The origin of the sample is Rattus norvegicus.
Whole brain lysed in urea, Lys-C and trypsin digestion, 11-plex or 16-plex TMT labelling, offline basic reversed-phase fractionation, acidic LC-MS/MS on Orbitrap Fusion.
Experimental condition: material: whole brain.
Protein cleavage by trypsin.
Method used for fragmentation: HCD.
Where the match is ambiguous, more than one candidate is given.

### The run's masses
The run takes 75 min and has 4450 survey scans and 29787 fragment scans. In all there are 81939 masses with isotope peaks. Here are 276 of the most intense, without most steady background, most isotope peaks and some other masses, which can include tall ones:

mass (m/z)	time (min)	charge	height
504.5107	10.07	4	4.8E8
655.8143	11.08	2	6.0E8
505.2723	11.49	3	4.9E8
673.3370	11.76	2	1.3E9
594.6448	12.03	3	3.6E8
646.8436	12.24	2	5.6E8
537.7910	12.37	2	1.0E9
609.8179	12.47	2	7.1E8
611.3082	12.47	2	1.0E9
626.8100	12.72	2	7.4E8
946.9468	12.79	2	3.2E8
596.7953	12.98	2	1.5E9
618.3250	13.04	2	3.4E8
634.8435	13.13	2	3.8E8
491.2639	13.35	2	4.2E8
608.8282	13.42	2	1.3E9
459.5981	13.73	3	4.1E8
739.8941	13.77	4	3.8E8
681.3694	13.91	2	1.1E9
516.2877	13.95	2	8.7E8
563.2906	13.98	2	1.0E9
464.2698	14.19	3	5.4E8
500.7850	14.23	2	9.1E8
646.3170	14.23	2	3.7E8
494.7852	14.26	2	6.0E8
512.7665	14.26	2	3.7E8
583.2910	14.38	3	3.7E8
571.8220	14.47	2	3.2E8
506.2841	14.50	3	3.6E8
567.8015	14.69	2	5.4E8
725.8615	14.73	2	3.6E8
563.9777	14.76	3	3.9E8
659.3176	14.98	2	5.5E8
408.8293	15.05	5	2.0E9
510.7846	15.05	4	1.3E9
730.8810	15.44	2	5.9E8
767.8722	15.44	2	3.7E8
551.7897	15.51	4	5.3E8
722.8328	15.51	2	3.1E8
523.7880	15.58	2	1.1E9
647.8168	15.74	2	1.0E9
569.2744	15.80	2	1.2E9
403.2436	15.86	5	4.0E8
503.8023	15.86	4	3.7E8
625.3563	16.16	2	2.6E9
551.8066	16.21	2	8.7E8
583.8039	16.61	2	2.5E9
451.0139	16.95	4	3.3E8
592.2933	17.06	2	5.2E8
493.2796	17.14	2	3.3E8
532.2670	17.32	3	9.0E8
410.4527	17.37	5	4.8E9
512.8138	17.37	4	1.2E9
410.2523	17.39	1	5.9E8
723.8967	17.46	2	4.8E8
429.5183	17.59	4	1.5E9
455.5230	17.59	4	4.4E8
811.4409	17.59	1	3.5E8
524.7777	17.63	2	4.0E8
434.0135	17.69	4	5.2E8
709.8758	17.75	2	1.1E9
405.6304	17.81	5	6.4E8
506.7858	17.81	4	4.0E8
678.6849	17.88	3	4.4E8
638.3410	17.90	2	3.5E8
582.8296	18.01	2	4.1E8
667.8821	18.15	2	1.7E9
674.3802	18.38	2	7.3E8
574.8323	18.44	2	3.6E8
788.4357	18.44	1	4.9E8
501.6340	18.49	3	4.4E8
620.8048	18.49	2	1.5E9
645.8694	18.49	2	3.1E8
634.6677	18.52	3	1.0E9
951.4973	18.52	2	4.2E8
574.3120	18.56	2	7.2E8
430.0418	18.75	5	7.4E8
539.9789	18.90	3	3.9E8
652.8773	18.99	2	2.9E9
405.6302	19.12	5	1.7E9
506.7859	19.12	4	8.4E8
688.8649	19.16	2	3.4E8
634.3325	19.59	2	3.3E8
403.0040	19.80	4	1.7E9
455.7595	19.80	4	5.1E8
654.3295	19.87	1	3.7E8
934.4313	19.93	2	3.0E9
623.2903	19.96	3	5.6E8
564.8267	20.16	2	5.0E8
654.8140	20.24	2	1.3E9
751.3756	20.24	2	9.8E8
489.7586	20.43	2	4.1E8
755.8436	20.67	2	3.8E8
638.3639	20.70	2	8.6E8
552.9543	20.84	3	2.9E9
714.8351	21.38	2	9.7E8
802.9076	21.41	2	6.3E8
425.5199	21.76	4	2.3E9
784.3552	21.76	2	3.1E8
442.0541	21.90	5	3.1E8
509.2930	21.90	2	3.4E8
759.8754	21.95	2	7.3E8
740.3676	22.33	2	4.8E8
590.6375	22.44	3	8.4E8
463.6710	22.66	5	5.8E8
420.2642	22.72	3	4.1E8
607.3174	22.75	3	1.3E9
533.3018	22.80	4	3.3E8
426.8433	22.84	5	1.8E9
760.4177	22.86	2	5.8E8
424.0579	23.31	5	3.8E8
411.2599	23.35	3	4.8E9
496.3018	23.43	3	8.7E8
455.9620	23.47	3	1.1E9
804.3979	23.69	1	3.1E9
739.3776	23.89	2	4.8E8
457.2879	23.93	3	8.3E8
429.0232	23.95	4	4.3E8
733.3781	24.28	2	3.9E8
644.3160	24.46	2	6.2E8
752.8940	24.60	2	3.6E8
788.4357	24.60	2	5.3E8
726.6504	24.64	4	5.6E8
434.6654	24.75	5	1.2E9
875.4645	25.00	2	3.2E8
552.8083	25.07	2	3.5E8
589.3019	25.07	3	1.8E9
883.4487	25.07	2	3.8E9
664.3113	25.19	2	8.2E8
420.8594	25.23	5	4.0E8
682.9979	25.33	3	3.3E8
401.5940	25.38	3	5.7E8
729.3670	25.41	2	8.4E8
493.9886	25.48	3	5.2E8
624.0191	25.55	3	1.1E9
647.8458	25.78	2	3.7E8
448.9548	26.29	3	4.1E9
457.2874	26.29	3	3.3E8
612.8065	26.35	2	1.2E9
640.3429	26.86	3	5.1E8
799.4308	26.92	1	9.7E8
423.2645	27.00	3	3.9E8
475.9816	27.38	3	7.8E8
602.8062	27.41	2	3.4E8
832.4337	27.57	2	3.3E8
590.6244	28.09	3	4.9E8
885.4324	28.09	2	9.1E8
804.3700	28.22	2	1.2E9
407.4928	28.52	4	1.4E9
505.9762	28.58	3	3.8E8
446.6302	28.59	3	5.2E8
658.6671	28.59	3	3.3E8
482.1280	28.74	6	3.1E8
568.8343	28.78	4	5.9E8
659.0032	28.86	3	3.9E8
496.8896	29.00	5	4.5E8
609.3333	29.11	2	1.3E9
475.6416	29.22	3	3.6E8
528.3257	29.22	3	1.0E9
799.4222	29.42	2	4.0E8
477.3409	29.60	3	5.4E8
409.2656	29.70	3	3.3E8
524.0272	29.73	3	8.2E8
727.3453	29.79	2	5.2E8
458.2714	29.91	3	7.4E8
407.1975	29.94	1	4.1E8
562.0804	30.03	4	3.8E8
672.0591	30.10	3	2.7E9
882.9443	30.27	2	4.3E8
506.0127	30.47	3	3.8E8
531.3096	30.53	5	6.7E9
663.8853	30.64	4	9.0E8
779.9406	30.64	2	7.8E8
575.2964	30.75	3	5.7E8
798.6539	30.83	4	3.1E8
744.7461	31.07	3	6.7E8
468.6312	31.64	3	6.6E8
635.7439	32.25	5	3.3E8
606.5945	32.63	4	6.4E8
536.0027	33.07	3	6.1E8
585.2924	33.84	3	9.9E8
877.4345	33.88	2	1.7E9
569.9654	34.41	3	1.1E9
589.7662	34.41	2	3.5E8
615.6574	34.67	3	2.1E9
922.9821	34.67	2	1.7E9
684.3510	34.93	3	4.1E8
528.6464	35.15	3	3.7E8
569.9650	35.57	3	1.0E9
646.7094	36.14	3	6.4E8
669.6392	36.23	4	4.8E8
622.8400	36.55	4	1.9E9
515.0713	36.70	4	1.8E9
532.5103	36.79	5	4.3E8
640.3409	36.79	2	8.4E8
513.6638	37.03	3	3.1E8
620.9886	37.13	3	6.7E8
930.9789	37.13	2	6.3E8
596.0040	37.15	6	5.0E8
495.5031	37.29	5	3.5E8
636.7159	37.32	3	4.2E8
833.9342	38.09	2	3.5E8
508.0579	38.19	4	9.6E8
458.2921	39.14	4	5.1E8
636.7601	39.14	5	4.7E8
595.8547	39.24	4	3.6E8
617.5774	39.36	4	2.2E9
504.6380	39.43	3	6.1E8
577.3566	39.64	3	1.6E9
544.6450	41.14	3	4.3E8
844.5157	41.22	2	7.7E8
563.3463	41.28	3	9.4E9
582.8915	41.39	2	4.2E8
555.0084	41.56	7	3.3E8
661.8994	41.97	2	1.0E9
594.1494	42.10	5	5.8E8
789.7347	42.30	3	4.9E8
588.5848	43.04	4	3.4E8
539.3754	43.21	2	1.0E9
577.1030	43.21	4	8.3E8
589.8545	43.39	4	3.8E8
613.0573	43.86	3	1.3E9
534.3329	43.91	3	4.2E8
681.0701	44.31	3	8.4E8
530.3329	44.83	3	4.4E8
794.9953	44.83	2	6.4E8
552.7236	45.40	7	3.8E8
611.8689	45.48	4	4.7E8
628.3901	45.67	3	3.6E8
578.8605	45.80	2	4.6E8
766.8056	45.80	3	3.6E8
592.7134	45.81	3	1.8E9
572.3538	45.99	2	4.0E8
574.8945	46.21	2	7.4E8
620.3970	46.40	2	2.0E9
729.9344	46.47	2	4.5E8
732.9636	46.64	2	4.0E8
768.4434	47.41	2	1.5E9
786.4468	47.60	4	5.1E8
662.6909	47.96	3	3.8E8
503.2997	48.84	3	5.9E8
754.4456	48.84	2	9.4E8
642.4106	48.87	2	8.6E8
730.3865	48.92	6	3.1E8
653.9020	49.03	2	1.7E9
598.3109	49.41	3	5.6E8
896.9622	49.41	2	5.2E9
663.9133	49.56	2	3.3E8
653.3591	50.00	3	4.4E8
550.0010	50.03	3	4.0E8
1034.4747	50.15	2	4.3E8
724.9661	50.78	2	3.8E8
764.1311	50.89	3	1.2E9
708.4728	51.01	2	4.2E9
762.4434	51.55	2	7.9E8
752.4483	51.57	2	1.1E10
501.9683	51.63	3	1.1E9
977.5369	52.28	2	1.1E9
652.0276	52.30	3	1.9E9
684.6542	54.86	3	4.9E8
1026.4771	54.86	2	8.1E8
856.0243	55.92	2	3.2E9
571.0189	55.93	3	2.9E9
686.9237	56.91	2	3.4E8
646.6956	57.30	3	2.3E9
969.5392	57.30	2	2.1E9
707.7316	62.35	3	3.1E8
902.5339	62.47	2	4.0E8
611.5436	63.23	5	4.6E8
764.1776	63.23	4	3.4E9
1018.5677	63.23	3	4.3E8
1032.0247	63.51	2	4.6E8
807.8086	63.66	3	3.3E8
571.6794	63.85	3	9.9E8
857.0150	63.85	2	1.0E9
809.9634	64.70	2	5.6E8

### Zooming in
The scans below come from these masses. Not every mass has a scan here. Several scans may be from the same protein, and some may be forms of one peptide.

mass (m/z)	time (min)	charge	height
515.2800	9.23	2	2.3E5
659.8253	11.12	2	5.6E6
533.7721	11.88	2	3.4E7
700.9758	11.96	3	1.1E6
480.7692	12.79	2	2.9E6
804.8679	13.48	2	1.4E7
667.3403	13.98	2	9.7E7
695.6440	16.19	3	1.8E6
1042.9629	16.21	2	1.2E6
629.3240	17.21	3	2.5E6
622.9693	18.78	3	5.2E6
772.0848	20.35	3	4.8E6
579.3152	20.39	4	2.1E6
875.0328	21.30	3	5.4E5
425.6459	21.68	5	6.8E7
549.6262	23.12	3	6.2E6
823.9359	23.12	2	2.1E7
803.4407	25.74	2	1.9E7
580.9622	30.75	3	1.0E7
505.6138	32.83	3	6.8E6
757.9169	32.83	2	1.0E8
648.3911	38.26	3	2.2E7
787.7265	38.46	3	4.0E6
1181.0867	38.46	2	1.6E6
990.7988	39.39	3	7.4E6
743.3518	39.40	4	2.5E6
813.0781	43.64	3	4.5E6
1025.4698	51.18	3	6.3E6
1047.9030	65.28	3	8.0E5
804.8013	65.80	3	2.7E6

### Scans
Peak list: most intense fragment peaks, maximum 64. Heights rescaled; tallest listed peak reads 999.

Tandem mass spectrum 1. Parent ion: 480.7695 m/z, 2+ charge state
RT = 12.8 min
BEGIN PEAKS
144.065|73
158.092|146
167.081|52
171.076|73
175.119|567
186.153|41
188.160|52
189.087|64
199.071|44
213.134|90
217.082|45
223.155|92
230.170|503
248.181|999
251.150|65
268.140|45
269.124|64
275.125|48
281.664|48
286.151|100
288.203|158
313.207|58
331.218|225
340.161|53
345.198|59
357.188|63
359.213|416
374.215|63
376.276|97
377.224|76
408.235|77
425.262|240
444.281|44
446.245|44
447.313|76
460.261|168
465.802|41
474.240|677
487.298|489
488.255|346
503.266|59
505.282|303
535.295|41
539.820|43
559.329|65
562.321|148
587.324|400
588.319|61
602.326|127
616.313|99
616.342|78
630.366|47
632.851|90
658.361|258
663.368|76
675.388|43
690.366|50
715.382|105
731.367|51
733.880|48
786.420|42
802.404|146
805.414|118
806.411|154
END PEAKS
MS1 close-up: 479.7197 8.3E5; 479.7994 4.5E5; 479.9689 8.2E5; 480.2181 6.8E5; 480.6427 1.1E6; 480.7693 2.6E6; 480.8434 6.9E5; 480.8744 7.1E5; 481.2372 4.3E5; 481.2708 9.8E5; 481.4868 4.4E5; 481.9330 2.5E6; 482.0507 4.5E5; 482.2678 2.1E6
Rank 1: (tmt)-DEIAGAR, very high, 99%
Source protein: Catenin alpha 3 (Ctnna3, A0A0G2JX81)
Peaks accounted for:
158.092	y1-17
175.119	y1
230.170	cleaved tag
286.151	y3-17
345.198	b1
357.188	y4-17
374.215	y4
446.245	a2
474.240	b2
487.298	y5
559.329	a3
587.324	b3
616.342	y6
630.366	a4
658.361	b4
715.382	b5
786.420	b6

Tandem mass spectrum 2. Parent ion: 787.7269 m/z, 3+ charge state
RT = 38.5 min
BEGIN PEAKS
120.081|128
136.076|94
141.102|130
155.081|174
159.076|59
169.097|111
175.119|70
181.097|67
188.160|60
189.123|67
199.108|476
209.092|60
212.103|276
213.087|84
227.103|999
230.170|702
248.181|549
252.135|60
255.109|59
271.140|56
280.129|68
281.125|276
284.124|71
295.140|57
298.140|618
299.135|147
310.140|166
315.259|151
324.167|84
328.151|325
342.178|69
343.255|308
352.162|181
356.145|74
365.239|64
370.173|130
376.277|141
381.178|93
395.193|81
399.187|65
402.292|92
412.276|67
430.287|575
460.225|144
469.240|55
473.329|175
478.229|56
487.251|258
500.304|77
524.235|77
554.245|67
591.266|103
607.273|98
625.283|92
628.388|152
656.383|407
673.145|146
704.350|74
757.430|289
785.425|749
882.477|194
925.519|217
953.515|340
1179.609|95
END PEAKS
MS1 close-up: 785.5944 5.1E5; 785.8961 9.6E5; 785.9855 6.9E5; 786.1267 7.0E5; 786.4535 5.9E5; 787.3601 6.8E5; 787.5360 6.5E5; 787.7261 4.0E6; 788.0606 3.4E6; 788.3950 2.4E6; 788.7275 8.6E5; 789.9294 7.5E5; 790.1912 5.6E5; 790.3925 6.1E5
Rank 1: (tmt)-LSPEEPAPEAPETPEAPGGSAV, high, 90%
Source protein: TSC22 domain family protein 3 (Tsc22d3, Q9EQZ1)
Peaks accounted for:
189.123	y2
212.103	PGG internal
230.170	cleaved tag
280.129	EPA-18 internal
298.140	EPA internal
299.135	PGGS internal
310.140	PET-18 internal
315.259	a1
328.151	PET internal
343.255	b1
356.145	PEE internal
370.173	PGGSA internal
395.193	EPAP internal
399.187	APET internal
402.292	a2
412.276	b2-18
430.287	b2
469.240	y6-18
487.251	y6
524.235	PEEPA internal
554.245	PETPE internal
625.283	PEAPET internal
628.388	a4
656.383	b4
757.430	a5
785.425	b5
882.477	b6
925.519	a7
953.515	b7
1179.609	b9

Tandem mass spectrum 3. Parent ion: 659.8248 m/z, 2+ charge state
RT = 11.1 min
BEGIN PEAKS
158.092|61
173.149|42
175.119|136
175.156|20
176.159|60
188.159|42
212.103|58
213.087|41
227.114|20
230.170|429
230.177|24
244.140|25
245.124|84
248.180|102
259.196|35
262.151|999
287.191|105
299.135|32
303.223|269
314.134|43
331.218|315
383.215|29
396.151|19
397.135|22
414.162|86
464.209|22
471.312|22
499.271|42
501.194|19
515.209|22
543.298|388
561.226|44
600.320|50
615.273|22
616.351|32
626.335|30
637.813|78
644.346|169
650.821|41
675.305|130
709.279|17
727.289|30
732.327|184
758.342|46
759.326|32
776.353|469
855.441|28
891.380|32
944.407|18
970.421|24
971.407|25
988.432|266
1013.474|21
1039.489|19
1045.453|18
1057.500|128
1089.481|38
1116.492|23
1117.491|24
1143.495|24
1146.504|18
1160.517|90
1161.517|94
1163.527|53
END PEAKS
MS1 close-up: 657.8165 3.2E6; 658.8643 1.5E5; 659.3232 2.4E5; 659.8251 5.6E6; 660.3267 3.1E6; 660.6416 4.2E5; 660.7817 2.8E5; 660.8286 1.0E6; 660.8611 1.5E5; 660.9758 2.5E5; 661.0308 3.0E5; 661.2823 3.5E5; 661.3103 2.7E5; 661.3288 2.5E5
Rank 1: (tmt)-TPDTPNSDSR, very high, 99%
Source protein: Serine/threonine-protein kinase N2 (Pkn2, O08874)
Peaks accounted for:
158.092	y1-17
175.119	y1
212.103	PN internal
213.087	PD internal
230.170	cleaved tag
244.140	y2-18
245.124	y2-17
262.151	y2
299.135	PNS internal
303.223	a1
314.134	PDT internal
331.218	b1
414.162	PNSD internal
464.209	y4
501.194	PNSDS internal
543.298	b3
561.226	y5-17
616.351	a4
626.335	b4-18
644.346	b4
650.821	prec-18^2+
675.305	y6
758.342	y7-18
759.326	y7-17
776.353	y7
855.441	b6
891.380	y8
970.421	y9-18
971.407	y9-17
988.432	y9
1039.489	b8-18
1057.500	b8

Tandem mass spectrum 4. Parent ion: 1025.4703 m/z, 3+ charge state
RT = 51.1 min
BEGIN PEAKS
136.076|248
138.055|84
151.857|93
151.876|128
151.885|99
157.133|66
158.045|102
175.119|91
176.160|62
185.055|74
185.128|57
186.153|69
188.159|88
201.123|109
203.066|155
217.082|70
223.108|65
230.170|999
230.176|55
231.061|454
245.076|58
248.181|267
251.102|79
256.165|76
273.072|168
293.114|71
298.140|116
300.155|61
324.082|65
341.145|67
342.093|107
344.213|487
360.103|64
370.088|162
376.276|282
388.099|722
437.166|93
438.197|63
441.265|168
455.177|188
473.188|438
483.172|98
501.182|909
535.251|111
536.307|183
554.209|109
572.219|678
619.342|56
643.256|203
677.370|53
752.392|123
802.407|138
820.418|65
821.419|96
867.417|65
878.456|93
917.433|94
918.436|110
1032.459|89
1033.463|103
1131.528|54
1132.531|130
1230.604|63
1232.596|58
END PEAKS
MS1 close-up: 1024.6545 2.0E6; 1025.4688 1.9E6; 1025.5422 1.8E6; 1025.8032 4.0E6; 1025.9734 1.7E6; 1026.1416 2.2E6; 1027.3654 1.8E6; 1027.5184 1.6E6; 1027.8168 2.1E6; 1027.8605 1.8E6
Rank 1: (tmt)-NPPPQDYESDDESYEVLDLTEYAR, high, 90%
Source protein: FUN14 domain-containing protein 1 (Fundc1, Q5BJS4)
Peaks accounted for:
136.076	Imm-Y
175.119	y1
230.170	cleaved tag
344.213	b1
441.265	b2
752.392	y6
867.417	y7
878.456	b6

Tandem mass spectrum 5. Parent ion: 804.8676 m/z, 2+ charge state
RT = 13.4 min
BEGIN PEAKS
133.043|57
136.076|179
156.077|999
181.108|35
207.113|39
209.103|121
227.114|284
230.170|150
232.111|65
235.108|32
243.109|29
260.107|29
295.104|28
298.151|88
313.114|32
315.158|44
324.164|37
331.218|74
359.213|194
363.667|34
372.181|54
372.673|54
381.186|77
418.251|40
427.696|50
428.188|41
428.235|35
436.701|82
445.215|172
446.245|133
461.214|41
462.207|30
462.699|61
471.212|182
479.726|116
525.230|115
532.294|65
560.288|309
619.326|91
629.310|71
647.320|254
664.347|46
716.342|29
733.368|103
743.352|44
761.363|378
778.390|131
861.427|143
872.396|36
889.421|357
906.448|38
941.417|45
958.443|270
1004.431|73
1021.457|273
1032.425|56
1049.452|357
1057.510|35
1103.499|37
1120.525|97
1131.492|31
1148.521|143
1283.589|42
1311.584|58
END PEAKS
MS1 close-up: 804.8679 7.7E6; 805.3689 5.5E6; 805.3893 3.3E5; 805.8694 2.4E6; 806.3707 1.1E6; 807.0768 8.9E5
Rank 1: unassigned

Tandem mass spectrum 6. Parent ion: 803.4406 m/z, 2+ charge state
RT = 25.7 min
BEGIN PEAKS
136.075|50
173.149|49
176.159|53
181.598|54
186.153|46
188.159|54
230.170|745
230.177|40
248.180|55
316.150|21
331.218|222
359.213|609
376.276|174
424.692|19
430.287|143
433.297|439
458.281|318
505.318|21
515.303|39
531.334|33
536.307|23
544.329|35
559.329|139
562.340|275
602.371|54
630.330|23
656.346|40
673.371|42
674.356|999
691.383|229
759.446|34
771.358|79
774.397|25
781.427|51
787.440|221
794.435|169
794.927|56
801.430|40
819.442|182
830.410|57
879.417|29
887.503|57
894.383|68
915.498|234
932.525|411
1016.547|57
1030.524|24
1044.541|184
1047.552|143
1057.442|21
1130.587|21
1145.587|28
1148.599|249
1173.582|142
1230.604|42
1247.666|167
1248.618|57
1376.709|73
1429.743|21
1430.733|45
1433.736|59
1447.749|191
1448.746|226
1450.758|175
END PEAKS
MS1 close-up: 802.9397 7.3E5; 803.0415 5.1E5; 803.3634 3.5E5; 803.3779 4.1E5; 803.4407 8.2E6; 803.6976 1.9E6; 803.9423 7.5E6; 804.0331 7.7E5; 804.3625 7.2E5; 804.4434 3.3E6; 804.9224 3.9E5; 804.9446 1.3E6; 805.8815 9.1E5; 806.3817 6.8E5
Rank 1: (tmt)-EVTDLQEEGK(tmt), very high, 99%
Source protein: Parvin, beta (Predicted) (Parvb_predicted, A6HTB6)
Peaks accounted for:
230.170	cleaved tag
316.150	VTD internal
331.218	a1
359.213	b1
376.276	y1
430.287	a2
433.297	y2
458.281	b2
531.334	a3
544.329	y3-18
559.329	b3
562.340	y3
656.346	b4-18
673.371	y4-18
674.356	b4
691.383	y4
759.446	a5
787.440	b5
794.435	prec-18^2+
794.927	prec-17^2+
801.430	y5-18
819.442	y5
887.503	a6
915.498	b6
932.525	y6
1016.547	a7
1030.524	y7-17
1044.541	b7
1047.552	y7
1130.587	y8-18
1145.587	a8
1148.599	y8
1173.582	b8
1230.604	b9
1247.666	y9

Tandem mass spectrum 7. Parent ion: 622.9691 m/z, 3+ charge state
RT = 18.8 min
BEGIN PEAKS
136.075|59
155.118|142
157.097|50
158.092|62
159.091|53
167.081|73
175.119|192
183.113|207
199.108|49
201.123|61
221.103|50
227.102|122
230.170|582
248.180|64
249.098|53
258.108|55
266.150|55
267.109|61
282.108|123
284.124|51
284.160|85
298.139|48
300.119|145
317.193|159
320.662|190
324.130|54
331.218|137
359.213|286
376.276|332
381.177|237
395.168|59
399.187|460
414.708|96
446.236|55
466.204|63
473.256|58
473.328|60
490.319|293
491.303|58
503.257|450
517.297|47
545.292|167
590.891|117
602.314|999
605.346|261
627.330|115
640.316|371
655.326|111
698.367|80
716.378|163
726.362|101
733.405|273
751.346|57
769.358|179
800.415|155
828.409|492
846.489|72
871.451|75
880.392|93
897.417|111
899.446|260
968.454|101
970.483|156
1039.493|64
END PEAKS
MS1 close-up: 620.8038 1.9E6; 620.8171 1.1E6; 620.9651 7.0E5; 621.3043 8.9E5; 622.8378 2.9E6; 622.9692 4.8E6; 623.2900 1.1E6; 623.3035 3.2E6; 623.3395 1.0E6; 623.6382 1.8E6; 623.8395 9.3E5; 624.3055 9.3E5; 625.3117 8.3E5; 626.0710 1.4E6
Rank 1: (tmt)-EWGPEAAQEHGEAAR, very high, 99%
Source protein: 5E5 antigen (Q63003)
Peaks accounted for:
158.092	y1-17
159.091	Imm-W
175.119	y1
199.108	PE-28 internal
227.102	PE internal
230.170	cleaved tag
249.098	EH-18 internal
258.108	QE internal
267.109	EH internal
284.124	GPE internal
298.139	PEA internal
317.193	y3
320.662	y6^2+
324.130	EHG internal
331.218	a1
359.213	b1
395.168	QEH internal
446.236	y4
466.204	AQEH internal
503.257	y5
517.297	a2
545.292	b2
602.314	b3
640.316	y6
751.346	y7-18
769.358	y7
800.415	a5
828.409	b5
871.451	a6
880.392	y8-17
897.417	y8
899.446	b6
968.454	y9
970.483	b7
1039.493	y10

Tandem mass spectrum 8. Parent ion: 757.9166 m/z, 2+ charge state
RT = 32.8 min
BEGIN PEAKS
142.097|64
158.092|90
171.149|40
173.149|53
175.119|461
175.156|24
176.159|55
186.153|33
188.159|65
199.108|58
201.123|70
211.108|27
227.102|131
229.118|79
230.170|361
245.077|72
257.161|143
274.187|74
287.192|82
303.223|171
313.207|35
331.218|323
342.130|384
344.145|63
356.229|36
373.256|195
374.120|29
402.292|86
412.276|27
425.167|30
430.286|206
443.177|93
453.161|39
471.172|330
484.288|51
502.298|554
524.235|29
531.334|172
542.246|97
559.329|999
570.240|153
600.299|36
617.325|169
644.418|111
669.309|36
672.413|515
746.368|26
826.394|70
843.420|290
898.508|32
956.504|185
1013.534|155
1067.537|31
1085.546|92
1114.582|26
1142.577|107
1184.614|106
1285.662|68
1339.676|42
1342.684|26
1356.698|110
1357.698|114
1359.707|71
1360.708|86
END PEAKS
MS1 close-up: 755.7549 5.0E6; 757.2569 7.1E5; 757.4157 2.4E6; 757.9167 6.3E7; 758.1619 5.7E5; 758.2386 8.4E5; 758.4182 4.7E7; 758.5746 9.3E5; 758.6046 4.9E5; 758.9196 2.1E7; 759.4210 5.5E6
Rank 1: (tmt)-TVEIPEDEVVR, very high, 99%
Source protein: Protein LYRIC (Mtdh, Q9Z1W6)
Peaks accounted for:
158.092	y1-17
175.119	y1
199.108	PE-28 internal
201.123	VE-28 internal
211.108	VE-18 internal
227.102	PE internal
229.118	VE internal
230.170	cleaved tag
245.077	ED internal
257.161	y2-17
274.187	y2
303.223	a1
331.218	b1
342.130	PED internal
344.145	DEV internal
356.229	y3-17
373.256	y3
374.120	EDE internal
402.292	a2
412.276	b2-18
430.286	b2
471.172	PEDE internal
484.288	y4-18
502.298	y4
531.334	a3
559.329	b3
570.240	PEDEV internal
600.299	y5-17
617.325	y5
644.418	a4
669.309	PEDEVV internal
672.413	b4
746.368	y6
826.394	y7-17
843.420	y7
898.508	b6
956.504	y8
1013.534	b7
1067.537	y9-18
1085.546	y9
1114.582	a8
1142.577	b8
1184.614	y10

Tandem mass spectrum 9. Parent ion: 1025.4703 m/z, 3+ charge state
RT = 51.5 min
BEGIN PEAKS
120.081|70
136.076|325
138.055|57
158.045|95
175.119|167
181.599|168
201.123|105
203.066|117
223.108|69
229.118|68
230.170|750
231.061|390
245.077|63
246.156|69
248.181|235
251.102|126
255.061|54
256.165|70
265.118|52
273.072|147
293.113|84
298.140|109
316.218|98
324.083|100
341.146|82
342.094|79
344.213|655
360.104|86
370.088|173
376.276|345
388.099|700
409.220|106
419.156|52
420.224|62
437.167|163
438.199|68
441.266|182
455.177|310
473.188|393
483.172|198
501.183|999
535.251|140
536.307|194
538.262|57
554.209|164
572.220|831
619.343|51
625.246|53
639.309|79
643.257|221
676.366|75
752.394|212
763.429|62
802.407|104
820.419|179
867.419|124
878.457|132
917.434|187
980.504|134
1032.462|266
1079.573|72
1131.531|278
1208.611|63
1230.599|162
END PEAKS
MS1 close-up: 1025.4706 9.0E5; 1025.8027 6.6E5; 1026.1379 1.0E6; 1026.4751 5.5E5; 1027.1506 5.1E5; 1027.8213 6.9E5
The same precursor as scan 4 and at about the same time. Shared peaks include scan 4's b1, b2, b6, y1, y6 and y7.
Rank 1: (tmt)-NPPPQDYESDDESYEVLDLTEYAR, very high, 99%
Source protein: FUN14 domain-containing protein 1 (Fundc1, Q5BJS4)
Peaks accounted for:
136.076	Imm-Y
175.119	y1
230.170	cleaved tag
246.156	y2
316.218	a1
341.146	PQD internal
342.094	DDE-18 internal
344.213	b1
360.104	DDE internal
409.220	y3
420.224	PPPQ internal
438.199	PPQD internal
441.266	b2
535.251	PPPQD internal
538.262	y4
639.309	y5
752.394	y6
763.429	b5
867.419	y7
878.457	b6
980.504	y8
1079.573	y9
1208.611	y10

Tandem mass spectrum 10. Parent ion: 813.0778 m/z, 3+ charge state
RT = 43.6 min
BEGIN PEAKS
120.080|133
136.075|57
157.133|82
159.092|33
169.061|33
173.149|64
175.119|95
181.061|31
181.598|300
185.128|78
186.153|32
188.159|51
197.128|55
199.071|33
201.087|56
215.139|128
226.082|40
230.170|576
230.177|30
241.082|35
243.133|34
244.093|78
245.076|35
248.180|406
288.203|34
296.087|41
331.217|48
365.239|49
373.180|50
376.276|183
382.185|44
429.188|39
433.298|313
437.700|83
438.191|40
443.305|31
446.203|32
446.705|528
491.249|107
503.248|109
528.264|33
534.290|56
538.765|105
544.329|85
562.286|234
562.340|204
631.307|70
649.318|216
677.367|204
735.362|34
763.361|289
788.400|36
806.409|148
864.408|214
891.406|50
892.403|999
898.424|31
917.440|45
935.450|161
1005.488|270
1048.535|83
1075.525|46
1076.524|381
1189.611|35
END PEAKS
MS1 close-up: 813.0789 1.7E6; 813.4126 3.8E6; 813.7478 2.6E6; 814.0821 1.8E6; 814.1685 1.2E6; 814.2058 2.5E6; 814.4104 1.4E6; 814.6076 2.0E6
Rank 1: (tmt)-TC(cam)ASNELALAELEEDEGK(tmt), very high, 99%
Source protein: Ras-related protein Rab-15 (Rab15, P35289)
Peaks accounted for:
157.133	LA-28 internal
185.128	LA internal
201.087	AE internal
215.139	EL-28 internal
226.082	NE-18 internal
230.170	cleaved tag
243.133	EL internal
244.093	NE internal
245.076	ED internal
331.217	b1
376.276	y1
433.298	y2
491.249	b2
534.290	a3
544.329	y3-18
562.286	b3
562.340	y3
631.307	b4-18
649.318	b4
677.367	y4
735.362	a5
763.361	b5
788.400	y5-18
806.409	y5
864.408	a6
892.403	b6
917.440	y6-18
935.450	y6
1005.488	b7
1048.535	y7
1076.524	b8
1189.611	b9

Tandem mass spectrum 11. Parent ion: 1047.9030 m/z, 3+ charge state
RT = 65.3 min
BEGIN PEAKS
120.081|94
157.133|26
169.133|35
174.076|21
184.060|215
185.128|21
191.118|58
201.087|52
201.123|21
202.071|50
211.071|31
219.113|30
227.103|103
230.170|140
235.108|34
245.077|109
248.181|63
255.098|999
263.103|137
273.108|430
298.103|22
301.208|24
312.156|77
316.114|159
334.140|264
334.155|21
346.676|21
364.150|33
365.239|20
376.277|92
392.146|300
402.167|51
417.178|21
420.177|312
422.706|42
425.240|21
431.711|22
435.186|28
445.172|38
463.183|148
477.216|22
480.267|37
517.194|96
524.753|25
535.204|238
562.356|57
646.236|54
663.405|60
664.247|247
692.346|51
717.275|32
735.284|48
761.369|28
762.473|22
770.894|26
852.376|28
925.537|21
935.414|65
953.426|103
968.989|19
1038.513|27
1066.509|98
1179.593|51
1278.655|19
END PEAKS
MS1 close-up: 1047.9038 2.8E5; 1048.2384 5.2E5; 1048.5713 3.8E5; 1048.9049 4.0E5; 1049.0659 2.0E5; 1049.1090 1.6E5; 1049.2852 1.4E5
Rank 1: (tmt)-YSPDC(cam)TIIVVSNPVDILTYVTWK(tmt), high, 90%
Source protein: L-lactate dehydrogenase B chain (Ldhb, P42123)
Peaks accounted for:
230.170	cleaved tag
365.239	a1
376.277	y1
480.267	b2
562.356	y2
663.405	y3
692.346	b4
762.473	y4
852.376	b5
925.537	y5
935.414	b6-18
953.426	b6
1038.513	a7
1066.509	b7
1179.593	b8
1278.655	b9

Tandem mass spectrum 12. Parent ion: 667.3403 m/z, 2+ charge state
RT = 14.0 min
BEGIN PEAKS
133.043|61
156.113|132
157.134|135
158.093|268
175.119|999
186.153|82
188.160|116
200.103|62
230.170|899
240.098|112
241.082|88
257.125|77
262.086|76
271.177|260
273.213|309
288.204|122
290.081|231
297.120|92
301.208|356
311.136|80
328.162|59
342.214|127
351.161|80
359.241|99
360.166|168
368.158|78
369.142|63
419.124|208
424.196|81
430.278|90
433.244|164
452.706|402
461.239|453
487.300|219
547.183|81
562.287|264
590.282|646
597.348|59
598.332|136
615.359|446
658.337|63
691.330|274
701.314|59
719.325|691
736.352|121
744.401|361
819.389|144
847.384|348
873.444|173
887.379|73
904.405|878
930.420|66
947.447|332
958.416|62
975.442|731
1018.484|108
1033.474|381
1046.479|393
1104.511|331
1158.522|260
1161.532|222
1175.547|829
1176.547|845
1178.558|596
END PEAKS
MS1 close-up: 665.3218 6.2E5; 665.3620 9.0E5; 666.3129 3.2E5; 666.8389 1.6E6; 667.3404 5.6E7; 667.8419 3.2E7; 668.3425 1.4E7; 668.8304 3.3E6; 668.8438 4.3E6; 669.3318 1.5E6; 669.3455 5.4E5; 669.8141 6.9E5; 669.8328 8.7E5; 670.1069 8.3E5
Rank 1: (tmt)-AC(cam)EEQGAALR, very high, 99%
Source protein: EMAP like 2 (Eml2, A0A8L2QPN8)
Peaks accounted for:
133.043	Imm-C(cam)
158.093	y1-17
175.119	y1
200.103	GAA internal
230.170	cleaved tag
257.125	QGA internal
262.086	C(cam)E-28 internal
271.177	y2-17
273.213	a1
288.204	y2
290.081	C(cam)E internal
301.208	b1
328.162	QGAA internal
342.214	y3-17
359.241	y3
419.124	C(cam)EE internal
430.278	y4
433.244	a2
461.239	b2
487.300	y5
547.183	C(cam)EEQ internal
562.287	a3
590.282	b3
598.332	y6-17
615.359	y6
658.337	prec-18^2+
691.330	a4
701.314	b4-18
719.325	b4
744.401	y7
819.389	a5
847.384	b5
873.444	y8
887.379	b6-17
904.405	b6
947.447	a7
958.416	b7-17
975.442	b7
1018.484	a8
1033.474	y9
1046.479	b8

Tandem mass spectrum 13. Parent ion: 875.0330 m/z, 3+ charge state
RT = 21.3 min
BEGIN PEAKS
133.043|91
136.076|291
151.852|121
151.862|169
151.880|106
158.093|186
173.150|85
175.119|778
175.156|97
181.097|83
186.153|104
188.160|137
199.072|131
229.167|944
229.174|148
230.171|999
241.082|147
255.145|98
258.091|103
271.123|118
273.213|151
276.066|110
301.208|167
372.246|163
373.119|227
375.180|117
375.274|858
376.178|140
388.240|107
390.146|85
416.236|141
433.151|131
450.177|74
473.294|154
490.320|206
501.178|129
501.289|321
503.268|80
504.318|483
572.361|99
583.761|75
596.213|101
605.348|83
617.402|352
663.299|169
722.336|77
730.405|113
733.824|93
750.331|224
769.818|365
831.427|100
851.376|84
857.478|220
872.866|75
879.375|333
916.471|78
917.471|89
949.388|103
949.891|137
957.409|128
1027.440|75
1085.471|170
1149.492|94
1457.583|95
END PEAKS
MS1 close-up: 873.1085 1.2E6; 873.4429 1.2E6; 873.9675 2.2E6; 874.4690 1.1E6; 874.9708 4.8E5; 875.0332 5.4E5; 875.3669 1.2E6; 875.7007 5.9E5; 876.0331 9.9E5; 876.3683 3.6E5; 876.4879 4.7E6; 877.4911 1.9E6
Rank 1: (tmt)-GESC(cam)SEMRPC(cam)DQSSGLYC(cam)DR, very high, 99%
Source protein: CCN family member 3 (Ccn3, Q9QZQ5)
Peaks accounted for:
133.043	Imm-C(cam)
136.076	Imm-Y
158.093	y1-17
175.119	y1
230.171	cleaved tag
373.119	PC(cam)D internal
388.240	a2
416.236	b2
433.151	y3-17
450.177	y3
501.178	PC(cam)DQ internal
503.268	b3
583.761	b8^2+
596.213	y4-17
663.299	b4
722.336	a5
750.331	b5
769.818	b11^2+
851.376	a6
872.866	y14^2+
879.375	b6
949.388	b15^2+
949.891	b15^2+ iso1
957.409	y8
1085.471	y9
1149.492	b8-17
1457.583	y12

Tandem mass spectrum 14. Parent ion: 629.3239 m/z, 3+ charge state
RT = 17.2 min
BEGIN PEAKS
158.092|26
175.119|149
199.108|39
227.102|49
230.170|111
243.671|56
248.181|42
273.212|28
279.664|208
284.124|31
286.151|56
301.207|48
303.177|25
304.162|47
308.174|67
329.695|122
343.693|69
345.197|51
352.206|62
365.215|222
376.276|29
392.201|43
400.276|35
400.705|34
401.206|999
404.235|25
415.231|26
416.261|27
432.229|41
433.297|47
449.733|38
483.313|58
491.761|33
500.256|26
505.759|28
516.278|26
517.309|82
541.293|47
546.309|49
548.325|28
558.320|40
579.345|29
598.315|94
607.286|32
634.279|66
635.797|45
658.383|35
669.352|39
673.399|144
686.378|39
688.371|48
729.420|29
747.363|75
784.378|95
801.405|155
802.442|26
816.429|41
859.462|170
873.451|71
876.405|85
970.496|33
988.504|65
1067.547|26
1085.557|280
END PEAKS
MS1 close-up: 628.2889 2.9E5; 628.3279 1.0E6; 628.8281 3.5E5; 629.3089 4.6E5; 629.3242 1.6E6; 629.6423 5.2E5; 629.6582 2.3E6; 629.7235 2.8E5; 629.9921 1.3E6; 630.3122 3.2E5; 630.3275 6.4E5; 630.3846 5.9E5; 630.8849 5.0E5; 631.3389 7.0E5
Rank 1: (tmt)-RGDGADPEGEGVTLQR, very high, 99%
Source protein: Large neutral amino acids transporter small subunit 1 (Slc7a5, Q63016)
Peaks accounted for:
158.092	y1-17
175.119	y1
199.108	PE-28 internal
227.102	PE internal
230.170	cleaved tag
279.664	b3^2+
284.124	ADP internal
286.151	y2-17
303.177	y2
308.174	b4^2+
343.693	b5^2+
392.201	b6-18^2+
401.206	b6^2+
416.261	y3
449.733	b7^2+
517.309	y4
541.293	b3-17
558.320	b3
598.315	b4-17
607.286	b10^2+
635.797	b11^2+
658.383	a5
669.352	b5-17
673.399	y6
686.378	b5
784.378	b6-17
801.405	b6
802.442	y7
859.462	y8
970.496	y9-18
988.504	y9
1067.547	y10-18
1085.557	y10

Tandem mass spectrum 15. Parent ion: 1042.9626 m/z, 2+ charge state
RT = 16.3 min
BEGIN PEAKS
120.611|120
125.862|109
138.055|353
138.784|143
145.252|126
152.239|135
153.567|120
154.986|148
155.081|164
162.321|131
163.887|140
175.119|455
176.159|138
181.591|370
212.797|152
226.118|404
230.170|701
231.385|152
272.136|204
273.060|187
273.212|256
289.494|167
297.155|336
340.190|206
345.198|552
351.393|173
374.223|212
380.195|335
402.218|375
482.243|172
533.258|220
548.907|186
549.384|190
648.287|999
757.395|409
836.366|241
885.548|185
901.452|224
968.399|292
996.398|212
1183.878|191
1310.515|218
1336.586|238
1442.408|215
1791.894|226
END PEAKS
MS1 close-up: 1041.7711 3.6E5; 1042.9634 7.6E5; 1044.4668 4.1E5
Rank 1: (tmt)-DGMDTSC(cam)STGSPGAATANR, very high, 99%
Source protein: Sphingosine 1-phosphate receptor 5 (S1pr5, Q9JKM5)
Peaks accounted for:
175.119	y1
226.118	PGA internal
230.170	cleaved tag
272.136	y2-17
297.155	PGAA internal
345.198	b1
374.223	a2
402.218	b2
533.258	b3
648.287	b4
757.395	y8
836.366	b6
901.452	y10
968.399	a7
996.398	b7
1310.515	b11-18
1336.586	y14

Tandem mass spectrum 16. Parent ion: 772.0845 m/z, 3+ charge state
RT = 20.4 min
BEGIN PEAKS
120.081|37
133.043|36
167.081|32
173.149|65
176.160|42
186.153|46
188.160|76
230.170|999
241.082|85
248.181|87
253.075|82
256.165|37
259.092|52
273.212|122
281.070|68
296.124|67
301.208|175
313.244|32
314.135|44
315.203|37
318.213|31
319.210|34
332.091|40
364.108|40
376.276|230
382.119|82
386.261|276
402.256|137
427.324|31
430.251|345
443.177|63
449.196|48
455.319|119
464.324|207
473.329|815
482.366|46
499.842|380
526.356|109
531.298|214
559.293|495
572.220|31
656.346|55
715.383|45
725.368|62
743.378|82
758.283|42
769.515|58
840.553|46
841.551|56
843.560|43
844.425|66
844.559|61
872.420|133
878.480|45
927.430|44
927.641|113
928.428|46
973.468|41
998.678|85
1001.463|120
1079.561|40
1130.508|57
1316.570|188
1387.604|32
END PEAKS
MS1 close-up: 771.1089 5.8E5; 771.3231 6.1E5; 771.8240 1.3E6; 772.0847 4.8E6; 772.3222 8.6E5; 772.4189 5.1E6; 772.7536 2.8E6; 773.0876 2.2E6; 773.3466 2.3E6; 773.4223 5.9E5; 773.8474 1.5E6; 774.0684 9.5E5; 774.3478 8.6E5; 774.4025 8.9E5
Rank 1: (tmt)-AEEPSEEEADAPK(tmt)PK(tmt), very high, 99%
Source protein: Nucleolar RNA helicase 2 (Ddx21, Q3B8Q1)
Peaks accounted for:
230.170	cleaved tag
241.082	EE-18 internal
259.092	EE internal
273.212	a1
296.124	EPS-18 internal
301.208	b1
314.135	EPS internal
376.276	y1
402.256	a2
430.251	b2
443.177	EEPS internal
455.319	y2-18
464.324	y4^2+
473.329	y2
499.842	y5^2+
526.356	APK(tmt) internal
531.298	a3
559.293	b3
572.220	PSEEE internal
656.346	b4
715.383	a5
725.368	b5-18
743.378	b5
844.425	a6
872.420	b6
878.480	y12^2+
927.641	y4
973.468	a7
998.678	y5
1001.463	b7
1130.508	b8
1316.570	b10
1387.604	b11

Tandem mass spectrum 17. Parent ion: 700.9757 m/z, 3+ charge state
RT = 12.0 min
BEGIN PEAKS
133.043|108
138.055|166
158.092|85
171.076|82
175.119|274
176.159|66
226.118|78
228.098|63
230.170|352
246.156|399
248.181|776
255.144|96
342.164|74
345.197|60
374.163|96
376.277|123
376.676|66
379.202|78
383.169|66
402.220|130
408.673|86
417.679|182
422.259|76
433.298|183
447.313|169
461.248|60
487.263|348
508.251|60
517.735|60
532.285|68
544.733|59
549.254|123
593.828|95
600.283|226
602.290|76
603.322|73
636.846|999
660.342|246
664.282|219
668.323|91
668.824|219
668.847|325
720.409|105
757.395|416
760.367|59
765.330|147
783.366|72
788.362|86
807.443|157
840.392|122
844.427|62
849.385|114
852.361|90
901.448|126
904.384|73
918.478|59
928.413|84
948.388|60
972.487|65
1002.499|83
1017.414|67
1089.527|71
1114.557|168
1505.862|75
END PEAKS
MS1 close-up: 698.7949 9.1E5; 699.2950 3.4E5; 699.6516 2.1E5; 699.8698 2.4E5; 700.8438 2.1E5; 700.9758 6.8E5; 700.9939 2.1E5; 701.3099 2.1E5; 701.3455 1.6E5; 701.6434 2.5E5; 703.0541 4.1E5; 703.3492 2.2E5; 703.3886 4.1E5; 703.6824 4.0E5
Compared with scan 15, the neutral mass is about 15.99 Da heavier. Shared peaks include scan 15's b1, b2, y1, y8 and y10. Moved by the same mass: scan 15's b3 to 549.254, b4 to 664.282, b6 to 852.361.
Rank 1: (tmt)-DGM(ox)DTSC(cam)STGSPGAATANR, very high, 99%
Source protein: Sphingosine 1-phosphate receptor 5 (S1pr5, Q9JKM5)
Peaks accounted for:
133.043	Imm-C(cam)
158.092	y1-17
175.119	y1
226.118	PGA internal
230.170	cleaved tag
345.197	b1
379.202	y8^2+
402.220	b2
461.248	y4
532.285	y5
549.254	b3
600.283	b4-64
603.322	y6
660.342	y7
664.282	b4
757.395	y8
765.330	b5
788.362	b6-64
844.427	y9
852.361	b6
901.448	y10
948.388	b7-64
1002.499	y11
1089.527	y12

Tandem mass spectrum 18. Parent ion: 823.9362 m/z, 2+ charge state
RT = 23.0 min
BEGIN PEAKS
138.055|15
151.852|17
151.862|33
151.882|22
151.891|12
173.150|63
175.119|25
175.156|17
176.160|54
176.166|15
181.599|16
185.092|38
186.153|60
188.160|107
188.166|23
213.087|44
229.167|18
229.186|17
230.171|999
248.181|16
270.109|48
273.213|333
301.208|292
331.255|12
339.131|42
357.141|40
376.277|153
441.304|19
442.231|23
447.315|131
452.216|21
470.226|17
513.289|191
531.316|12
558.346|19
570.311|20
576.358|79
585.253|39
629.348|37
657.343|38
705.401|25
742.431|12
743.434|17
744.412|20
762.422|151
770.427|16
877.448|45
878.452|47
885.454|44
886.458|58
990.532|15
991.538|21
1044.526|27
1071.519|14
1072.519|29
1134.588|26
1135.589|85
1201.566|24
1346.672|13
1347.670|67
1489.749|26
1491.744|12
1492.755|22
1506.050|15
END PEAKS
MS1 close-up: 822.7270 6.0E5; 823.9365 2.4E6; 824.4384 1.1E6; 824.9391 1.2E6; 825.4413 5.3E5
Rank 1: (tmt)-APDGSLDGEEAK(tmt), very high, 99%
Source protein: Chloride intracellular channel protein 6 (Clic6, Q811Q2)
Peaks accounted for:
185.092	PD-28 internal
213.087	PD internal
230.171	cleaved tag
270.109	PDG internal
273.213	a1
301.208	b1
357.141	PDGS internal
376.277	y1
447.315	y2
470.226	PDGSL internal
513.289	b3
558.346	y3-18
570.311	b4
576.358	y3
585.253	PDGSLD internal
629.348	a5
657.343	b5
705.401	y4
742.431	a6
744.412	y5-18
762.422	y5
770.427	b6
877.448	y6
878.452	y6 iso1
885.454	b7
990.532	y7
1071.519	b9
1134.588	y9
1346.672	y11

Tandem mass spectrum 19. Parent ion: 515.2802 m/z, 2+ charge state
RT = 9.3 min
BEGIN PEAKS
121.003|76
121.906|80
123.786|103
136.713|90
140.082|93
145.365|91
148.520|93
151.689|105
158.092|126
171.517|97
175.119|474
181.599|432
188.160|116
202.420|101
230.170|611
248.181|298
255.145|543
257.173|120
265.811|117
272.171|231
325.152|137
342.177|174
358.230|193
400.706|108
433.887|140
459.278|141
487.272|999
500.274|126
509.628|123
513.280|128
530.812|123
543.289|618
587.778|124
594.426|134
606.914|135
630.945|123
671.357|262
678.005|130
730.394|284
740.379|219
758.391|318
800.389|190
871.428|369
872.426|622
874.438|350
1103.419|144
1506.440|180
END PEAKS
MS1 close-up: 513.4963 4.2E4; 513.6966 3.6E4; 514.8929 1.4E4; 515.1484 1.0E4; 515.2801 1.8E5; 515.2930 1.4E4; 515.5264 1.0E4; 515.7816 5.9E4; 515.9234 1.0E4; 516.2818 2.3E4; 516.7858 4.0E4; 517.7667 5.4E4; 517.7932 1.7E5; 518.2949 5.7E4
Rank 1: (tmt)-GAEPSSPR, high, 95%
Source protein: TBC1 domain family member 17 (Tbc1d17, A6JAS9)
Peaks accounted for:
158.092	y1-17
175.119	y1
230.170	cleaved tag
255.145	y2-17
272.171	y2
342.177	y3-17
358.230	b2
459.278	a3
487.272	b3
543.289	y5
671.357	b5
730.394	a6
740.379	b6-18
758.391	b6

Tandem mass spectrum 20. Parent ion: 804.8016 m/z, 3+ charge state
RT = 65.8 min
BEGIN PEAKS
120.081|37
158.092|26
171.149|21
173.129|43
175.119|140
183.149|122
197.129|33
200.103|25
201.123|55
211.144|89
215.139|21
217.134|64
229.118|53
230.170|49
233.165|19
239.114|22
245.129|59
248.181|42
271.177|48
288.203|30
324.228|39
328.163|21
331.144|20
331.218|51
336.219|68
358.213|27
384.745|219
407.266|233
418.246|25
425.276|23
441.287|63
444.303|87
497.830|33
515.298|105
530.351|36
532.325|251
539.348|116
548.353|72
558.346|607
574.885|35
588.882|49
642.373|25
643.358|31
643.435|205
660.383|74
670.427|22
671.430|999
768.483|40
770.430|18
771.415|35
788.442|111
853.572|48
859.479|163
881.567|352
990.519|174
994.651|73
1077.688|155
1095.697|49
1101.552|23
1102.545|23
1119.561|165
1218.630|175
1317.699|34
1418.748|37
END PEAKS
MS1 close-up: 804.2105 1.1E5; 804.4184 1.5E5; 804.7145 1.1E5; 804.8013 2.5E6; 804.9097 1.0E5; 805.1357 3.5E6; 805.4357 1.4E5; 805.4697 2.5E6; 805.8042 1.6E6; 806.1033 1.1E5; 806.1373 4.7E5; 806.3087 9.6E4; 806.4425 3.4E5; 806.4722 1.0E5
Rank 1: (tmt)-TINIPLLTVVEMAQQPFLR, very high, 99%
Source protein: Lysosome membrane protein 2 (Scarb2, P27615)
Peaks accounted for:
120.081	Imm-F
158.092	y1-17
173.129	TV-28 internal
175.119	y1
183.149	IP-28 internal
197.129	LT-18 internal
200.103	AQ internal
201.123	TV internal
211.144	IP internal
215.139	LT internal
217.134	PF-28 internal
229.118	VE internal
230.170	cleaved tag
245.129	PF internal
271.177	y2-17
288.203	y2
324.228	IPL internal
328.163	AQQ internal
331.144	MAQ internal
331.218	b1
358.213	PFL internal
418.246	y3-17
425.276	PLLT internal
444.303	b2
515.298	y4-17
530.351	a3
532.325	y4
558.346	b3
643.358	y5-17
643.435	a4
660.383	y5
671.430	b4
768.483	b5
771.415	y6-17
788.442	y6
853.572	a6
859.479	y7
881.567	b6
990.519	y8
994.651	b7
1077.688	b8-18
1095.697	b8
1101.552	y9-18
1102.545	y9-17
1119.561	y9
1218.630	y10
1317.699	y11
1418.748	y12

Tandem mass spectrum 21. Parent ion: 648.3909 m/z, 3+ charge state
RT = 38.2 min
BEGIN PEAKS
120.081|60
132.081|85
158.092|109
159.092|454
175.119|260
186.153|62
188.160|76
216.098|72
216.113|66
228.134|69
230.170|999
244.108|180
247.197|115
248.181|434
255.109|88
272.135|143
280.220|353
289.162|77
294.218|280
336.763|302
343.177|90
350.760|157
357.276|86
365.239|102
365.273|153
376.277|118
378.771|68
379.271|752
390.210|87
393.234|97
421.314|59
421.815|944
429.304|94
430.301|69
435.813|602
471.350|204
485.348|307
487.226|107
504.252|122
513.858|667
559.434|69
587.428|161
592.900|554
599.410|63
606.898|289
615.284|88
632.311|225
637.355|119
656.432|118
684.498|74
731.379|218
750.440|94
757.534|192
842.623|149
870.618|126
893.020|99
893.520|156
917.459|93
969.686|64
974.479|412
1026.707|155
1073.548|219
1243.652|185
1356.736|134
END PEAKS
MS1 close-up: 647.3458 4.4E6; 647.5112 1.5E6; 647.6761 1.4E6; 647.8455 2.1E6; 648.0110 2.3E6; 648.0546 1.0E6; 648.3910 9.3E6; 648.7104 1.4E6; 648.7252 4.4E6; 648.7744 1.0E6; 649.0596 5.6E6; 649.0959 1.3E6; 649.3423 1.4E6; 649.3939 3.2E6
Rank 1: (tmt)-K(tmt)LGLVGWVQNTNR, very high, 99%
Source protein: acylphosphatase (Acyp1, A0A0G2K899)
Peaks accounted for:
158.092	y1-17
159.092	Imm-W
175.119	y1
216.098	NT internal
216.113	GW-28 internal
228.134	VQ internal
230.170	cleaved tag
244.108	GW internal
272.135	y2-17
289.162	y2
294.218	b1^2+
343.177	VGW internal
350.760	b2^2+
379.271	b3^2+
390.210	y3
435.813	b4^2+
485.348	b5^2+
487.226	y4-17
504.252	y4
513.858	b6^2+
559.434	a1
587.428	b1
606.898	b7^2+
615.284	y5-17
632.311	y5
656.432	b8^2+
731.379	y6
757.534	b3
842.623	a4
870.618	b4
917.459	y7
969.686	b5
974.479	y8
1026.707	b6
1073.548	y9
1243.652	y11
1356.736	y12

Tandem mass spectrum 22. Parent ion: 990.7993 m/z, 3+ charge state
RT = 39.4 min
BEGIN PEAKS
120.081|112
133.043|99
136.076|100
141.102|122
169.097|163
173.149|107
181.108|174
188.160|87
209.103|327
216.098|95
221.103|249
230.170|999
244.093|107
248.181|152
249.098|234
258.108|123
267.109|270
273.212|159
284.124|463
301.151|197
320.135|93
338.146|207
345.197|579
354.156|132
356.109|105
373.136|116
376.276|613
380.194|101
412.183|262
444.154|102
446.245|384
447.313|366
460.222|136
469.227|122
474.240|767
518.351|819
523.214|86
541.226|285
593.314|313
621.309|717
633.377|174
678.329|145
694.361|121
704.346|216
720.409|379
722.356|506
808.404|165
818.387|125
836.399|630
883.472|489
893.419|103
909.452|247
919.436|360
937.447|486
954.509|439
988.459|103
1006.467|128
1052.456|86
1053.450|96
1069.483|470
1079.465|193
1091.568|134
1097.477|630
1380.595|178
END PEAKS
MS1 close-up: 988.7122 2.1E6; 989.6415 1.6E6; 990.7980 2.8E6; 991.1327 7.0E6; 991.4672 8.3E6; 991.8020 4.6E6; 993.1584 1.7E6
Rank 1: (tmt)-DEFTNTC(cam)PADQEIEHAYSDAAK(tmt), very high, 99%
Source protein: Chloride intracellular channel protein 6 (Clic6, Q811Q2)
Peaks accounted for:
120.081	Imm-F
133.043	Imm-C(cam)
136.076	Imm-Y
141.102	PA-28 internal
169.097	PA internal
181.108	HA-28 internal
209.103	HA internal
216.098	TN internal
230.170	cleaved tag
244.093	DQ internal
249.098	EH-18 internal
258.108	QE internal
267.109	EH internal
284.124	PAD internal
320.135	EHA-18 internal
338.146	EHA internal
345.197	b1
373.136	DQE internal
376.276	y1
380.194	IEH internal
412.183	PADQ internal
444.154	C(cam)PAD internal
446.245	a2
447.313	y2
474.240	b2
518.351	y3
541.226	PADQE internal
593.314	a3
621.309	b3
633.377	y4
694.361	a4
704.346	b4-18
720.409	y5
722.356	b4
808.404	a5
818.387	b5-18
836.399	b5
883.472	y6
909.452	a6
919.436	b6-18
937.447	b6
954.509	y7
1069.483	a7
1079.465	b7-18
1091.568	y8
1097.477	b7
1380.595	b10

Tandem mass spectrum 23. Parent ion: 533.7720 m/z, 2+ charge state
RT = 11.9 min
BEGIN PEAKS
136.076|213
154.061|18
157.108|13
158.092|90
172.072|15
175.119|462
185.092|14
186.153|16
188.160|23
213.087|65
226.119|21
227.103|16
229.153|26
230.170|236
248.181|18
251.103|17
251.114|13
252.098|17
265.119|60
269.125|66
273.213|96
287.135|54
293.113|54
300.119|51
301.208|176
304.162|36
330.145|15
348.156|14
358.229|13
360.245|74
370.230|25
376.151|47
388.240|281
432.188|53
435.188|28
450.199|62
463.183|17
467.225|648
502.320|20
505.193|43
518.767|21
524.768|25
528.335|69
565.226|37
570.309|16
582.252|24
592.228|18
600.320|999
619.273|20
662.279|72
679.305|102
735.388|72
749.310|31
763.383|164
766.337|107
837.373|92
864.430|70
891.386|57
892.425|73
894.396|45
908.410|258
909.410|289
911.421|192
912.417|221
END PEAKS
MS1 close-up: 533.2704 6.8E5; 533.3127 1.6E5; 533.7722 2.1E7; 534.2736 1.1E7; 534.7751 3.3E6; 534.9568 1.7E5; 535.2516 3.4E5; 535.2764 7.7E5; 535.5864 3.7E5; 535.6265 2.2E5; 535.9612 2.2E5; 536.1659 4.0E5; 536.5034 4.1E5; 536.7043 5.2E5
Rank 1: (tmt)-ASPDYER, very high, 99%
Source protein: Aldehyde dehydrogenase family 3 member A2 (Aldh3a2, P30839)
Peaks accounted for:
136.076	Imm-Y
157.108	y1-18
158.092	y1-17
175.119	y1
185.092	SP internal
213.087	PD internal
230.170	cleaved tag
265.119	YE-28 internal
273.213	a1
287.135	y2-17
293.113	YE internal
300.119	SPD internal
301.208	b1
304.162	y2
360.245	a2
370.230	b2-18
376.151	PDY internal
388.240	b2
450.199	y3-17
463.183	SPDY internal
467.225	y3
505.193	PDYE internal
524.768	prec-18^2+
565.226	y4-17
582.252	y4
600.320	b4
662.279	y5-17
679.305	y5
735.388	a5
749.310	y6-17
763.383	b5
766.337	y6
864.430	a6
892.425	b6

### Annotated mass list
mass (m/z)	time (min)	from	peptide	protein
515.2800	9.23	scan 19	(tmt)-GAEPSSPR	Tbc1d17
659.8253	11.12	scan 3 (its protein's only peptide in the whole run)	(tmt)-TPDTPNSDSR	Pkn2 (rests on one peptide)
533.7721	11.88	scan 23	(tmt)-ASPDYER	Aldh3a2
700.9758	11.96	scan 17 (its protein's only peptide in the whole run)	(tmt)-DGM(ox)DTSC(cam)STGSPGAATANR	S1pr5 (rests on one peptide)
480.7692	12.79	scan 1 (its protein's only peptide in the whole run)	(tmt)-DEIAGAR	Ctnna3 (rests on one peptide)
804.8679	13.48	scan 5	unlabelled	-
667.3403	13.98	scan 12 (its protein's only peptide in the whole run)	(tmt)-AC(cam)EEQGAALR	Eml2 (rests on one peptide)
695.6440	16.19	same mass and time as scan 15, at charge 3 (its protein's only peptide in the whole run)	(tmt)-DGMDTSC(cam)STGSPGAATANR	S1pr5 (rests on one peptide)
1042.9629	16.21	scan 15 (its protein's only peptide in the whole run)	(tmt)-DGMDTSC(cam)STGSPGAATANR	S1pr5 (rests on one peptide)
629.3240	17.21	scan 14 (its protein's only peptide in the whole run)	(tmt)-RGDGADPEGEGVTLQR	Slc7a5 (rests on one peptide)
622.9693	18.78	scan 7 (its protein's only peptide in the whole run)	(tmt)-EWGPEAAQEHGEAAR	5E5 antigen (Q63003) (rests on one peptide)
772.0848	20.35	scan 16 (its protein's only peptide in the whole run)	(tmt)-AEEPSEEEADAPK(tmt)PK(tmt)	Ddx21 (rests on one peptide)
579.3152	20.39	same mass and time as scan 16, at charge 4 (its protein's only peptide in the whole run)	(tmt)-AEEPSEEEADAPK(tmt)PK(tmt)	Ddx21 (rests on one peptide)
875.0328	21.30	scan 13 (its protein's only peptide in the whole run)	(tmt)-GESC(cam)SEMRPC(cam)DQSSGLYC(cam)DR	Ccn3 (rests on one peptide)
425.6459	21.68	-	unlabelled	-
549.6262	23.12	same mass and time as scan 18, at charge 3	(tmt)-APDGSLDGEEAK(tmt)	Clic6
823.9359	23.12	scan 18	(tmt)-APDGSLDGEEAK(tmt)	Clic6
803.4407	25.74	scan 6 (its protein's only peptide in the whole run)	(tmt)-EVTDLQEEGK(tmt)	Parvin, beta (Predicted) (A6HTB6) (rests on one peptide)
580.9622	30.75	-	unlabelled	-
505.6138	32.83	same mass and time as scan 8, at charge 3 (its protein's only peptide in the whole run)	(tmt)-TVEIPEDEVVR	Mtdh (rests on one peptide)
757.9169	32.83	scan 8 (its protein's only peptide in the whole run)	(tmt)-TVEIPEDEVVR	Mtdh (rests on one peptide)
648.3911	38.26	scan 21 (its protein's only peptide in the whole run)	(tmt)-K(tmt)LGLVGWVQNTNR	Acyp1 (rests on one peptide)
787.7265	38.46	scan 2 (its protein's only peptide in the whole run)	(tmt)-LSPEEPAPEAPETPEAPGGSAV	Tsc22d3 (rests on one peptide)
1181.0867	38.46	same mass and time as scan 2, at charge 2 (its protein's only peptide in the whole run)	(tmt)-LSPEEPAPEAPETPEAPGGSAV	Tsc22d3 (rests on one peptide)
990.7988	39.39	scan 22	(tmt)-DEFTNTC(cam)PADQEIEHAYSDAAK(tmt)	Clic6
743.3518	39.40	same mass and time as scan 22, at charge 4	(tmt)-DEFTNTC(cam)PADQEIEHAYSDAAK(tmt)	Clic6
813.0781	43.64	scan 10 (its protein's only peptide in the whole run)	(tmt)-TC(cam)ASNELALAELEEDEGK(tmt)	Rab15 (rests on one peptide)
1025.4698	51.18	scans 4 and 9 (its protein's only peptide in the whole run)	(tmt)-NPPPQDYESDDESYEVLDLTEYAR	Fundc1 (rests on one peptide)
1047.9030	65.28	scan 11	(tmt)-YSPDC(cam)TIIVVSNPVDILTYVTWK(tmt)	Ldhb
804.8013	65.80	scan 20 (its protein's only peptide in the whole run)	(tmt)-TINIPLLTVVEMAQQPFLR	Scarb2 (rests on one peptide)

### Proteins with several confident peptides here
- Scans 18 and 22: 2 peptides of Chloride intracellular channel protein 6 (Clic6, Q811Q2). These scans cover residues 317-328 and 588-609 of its 612 residues.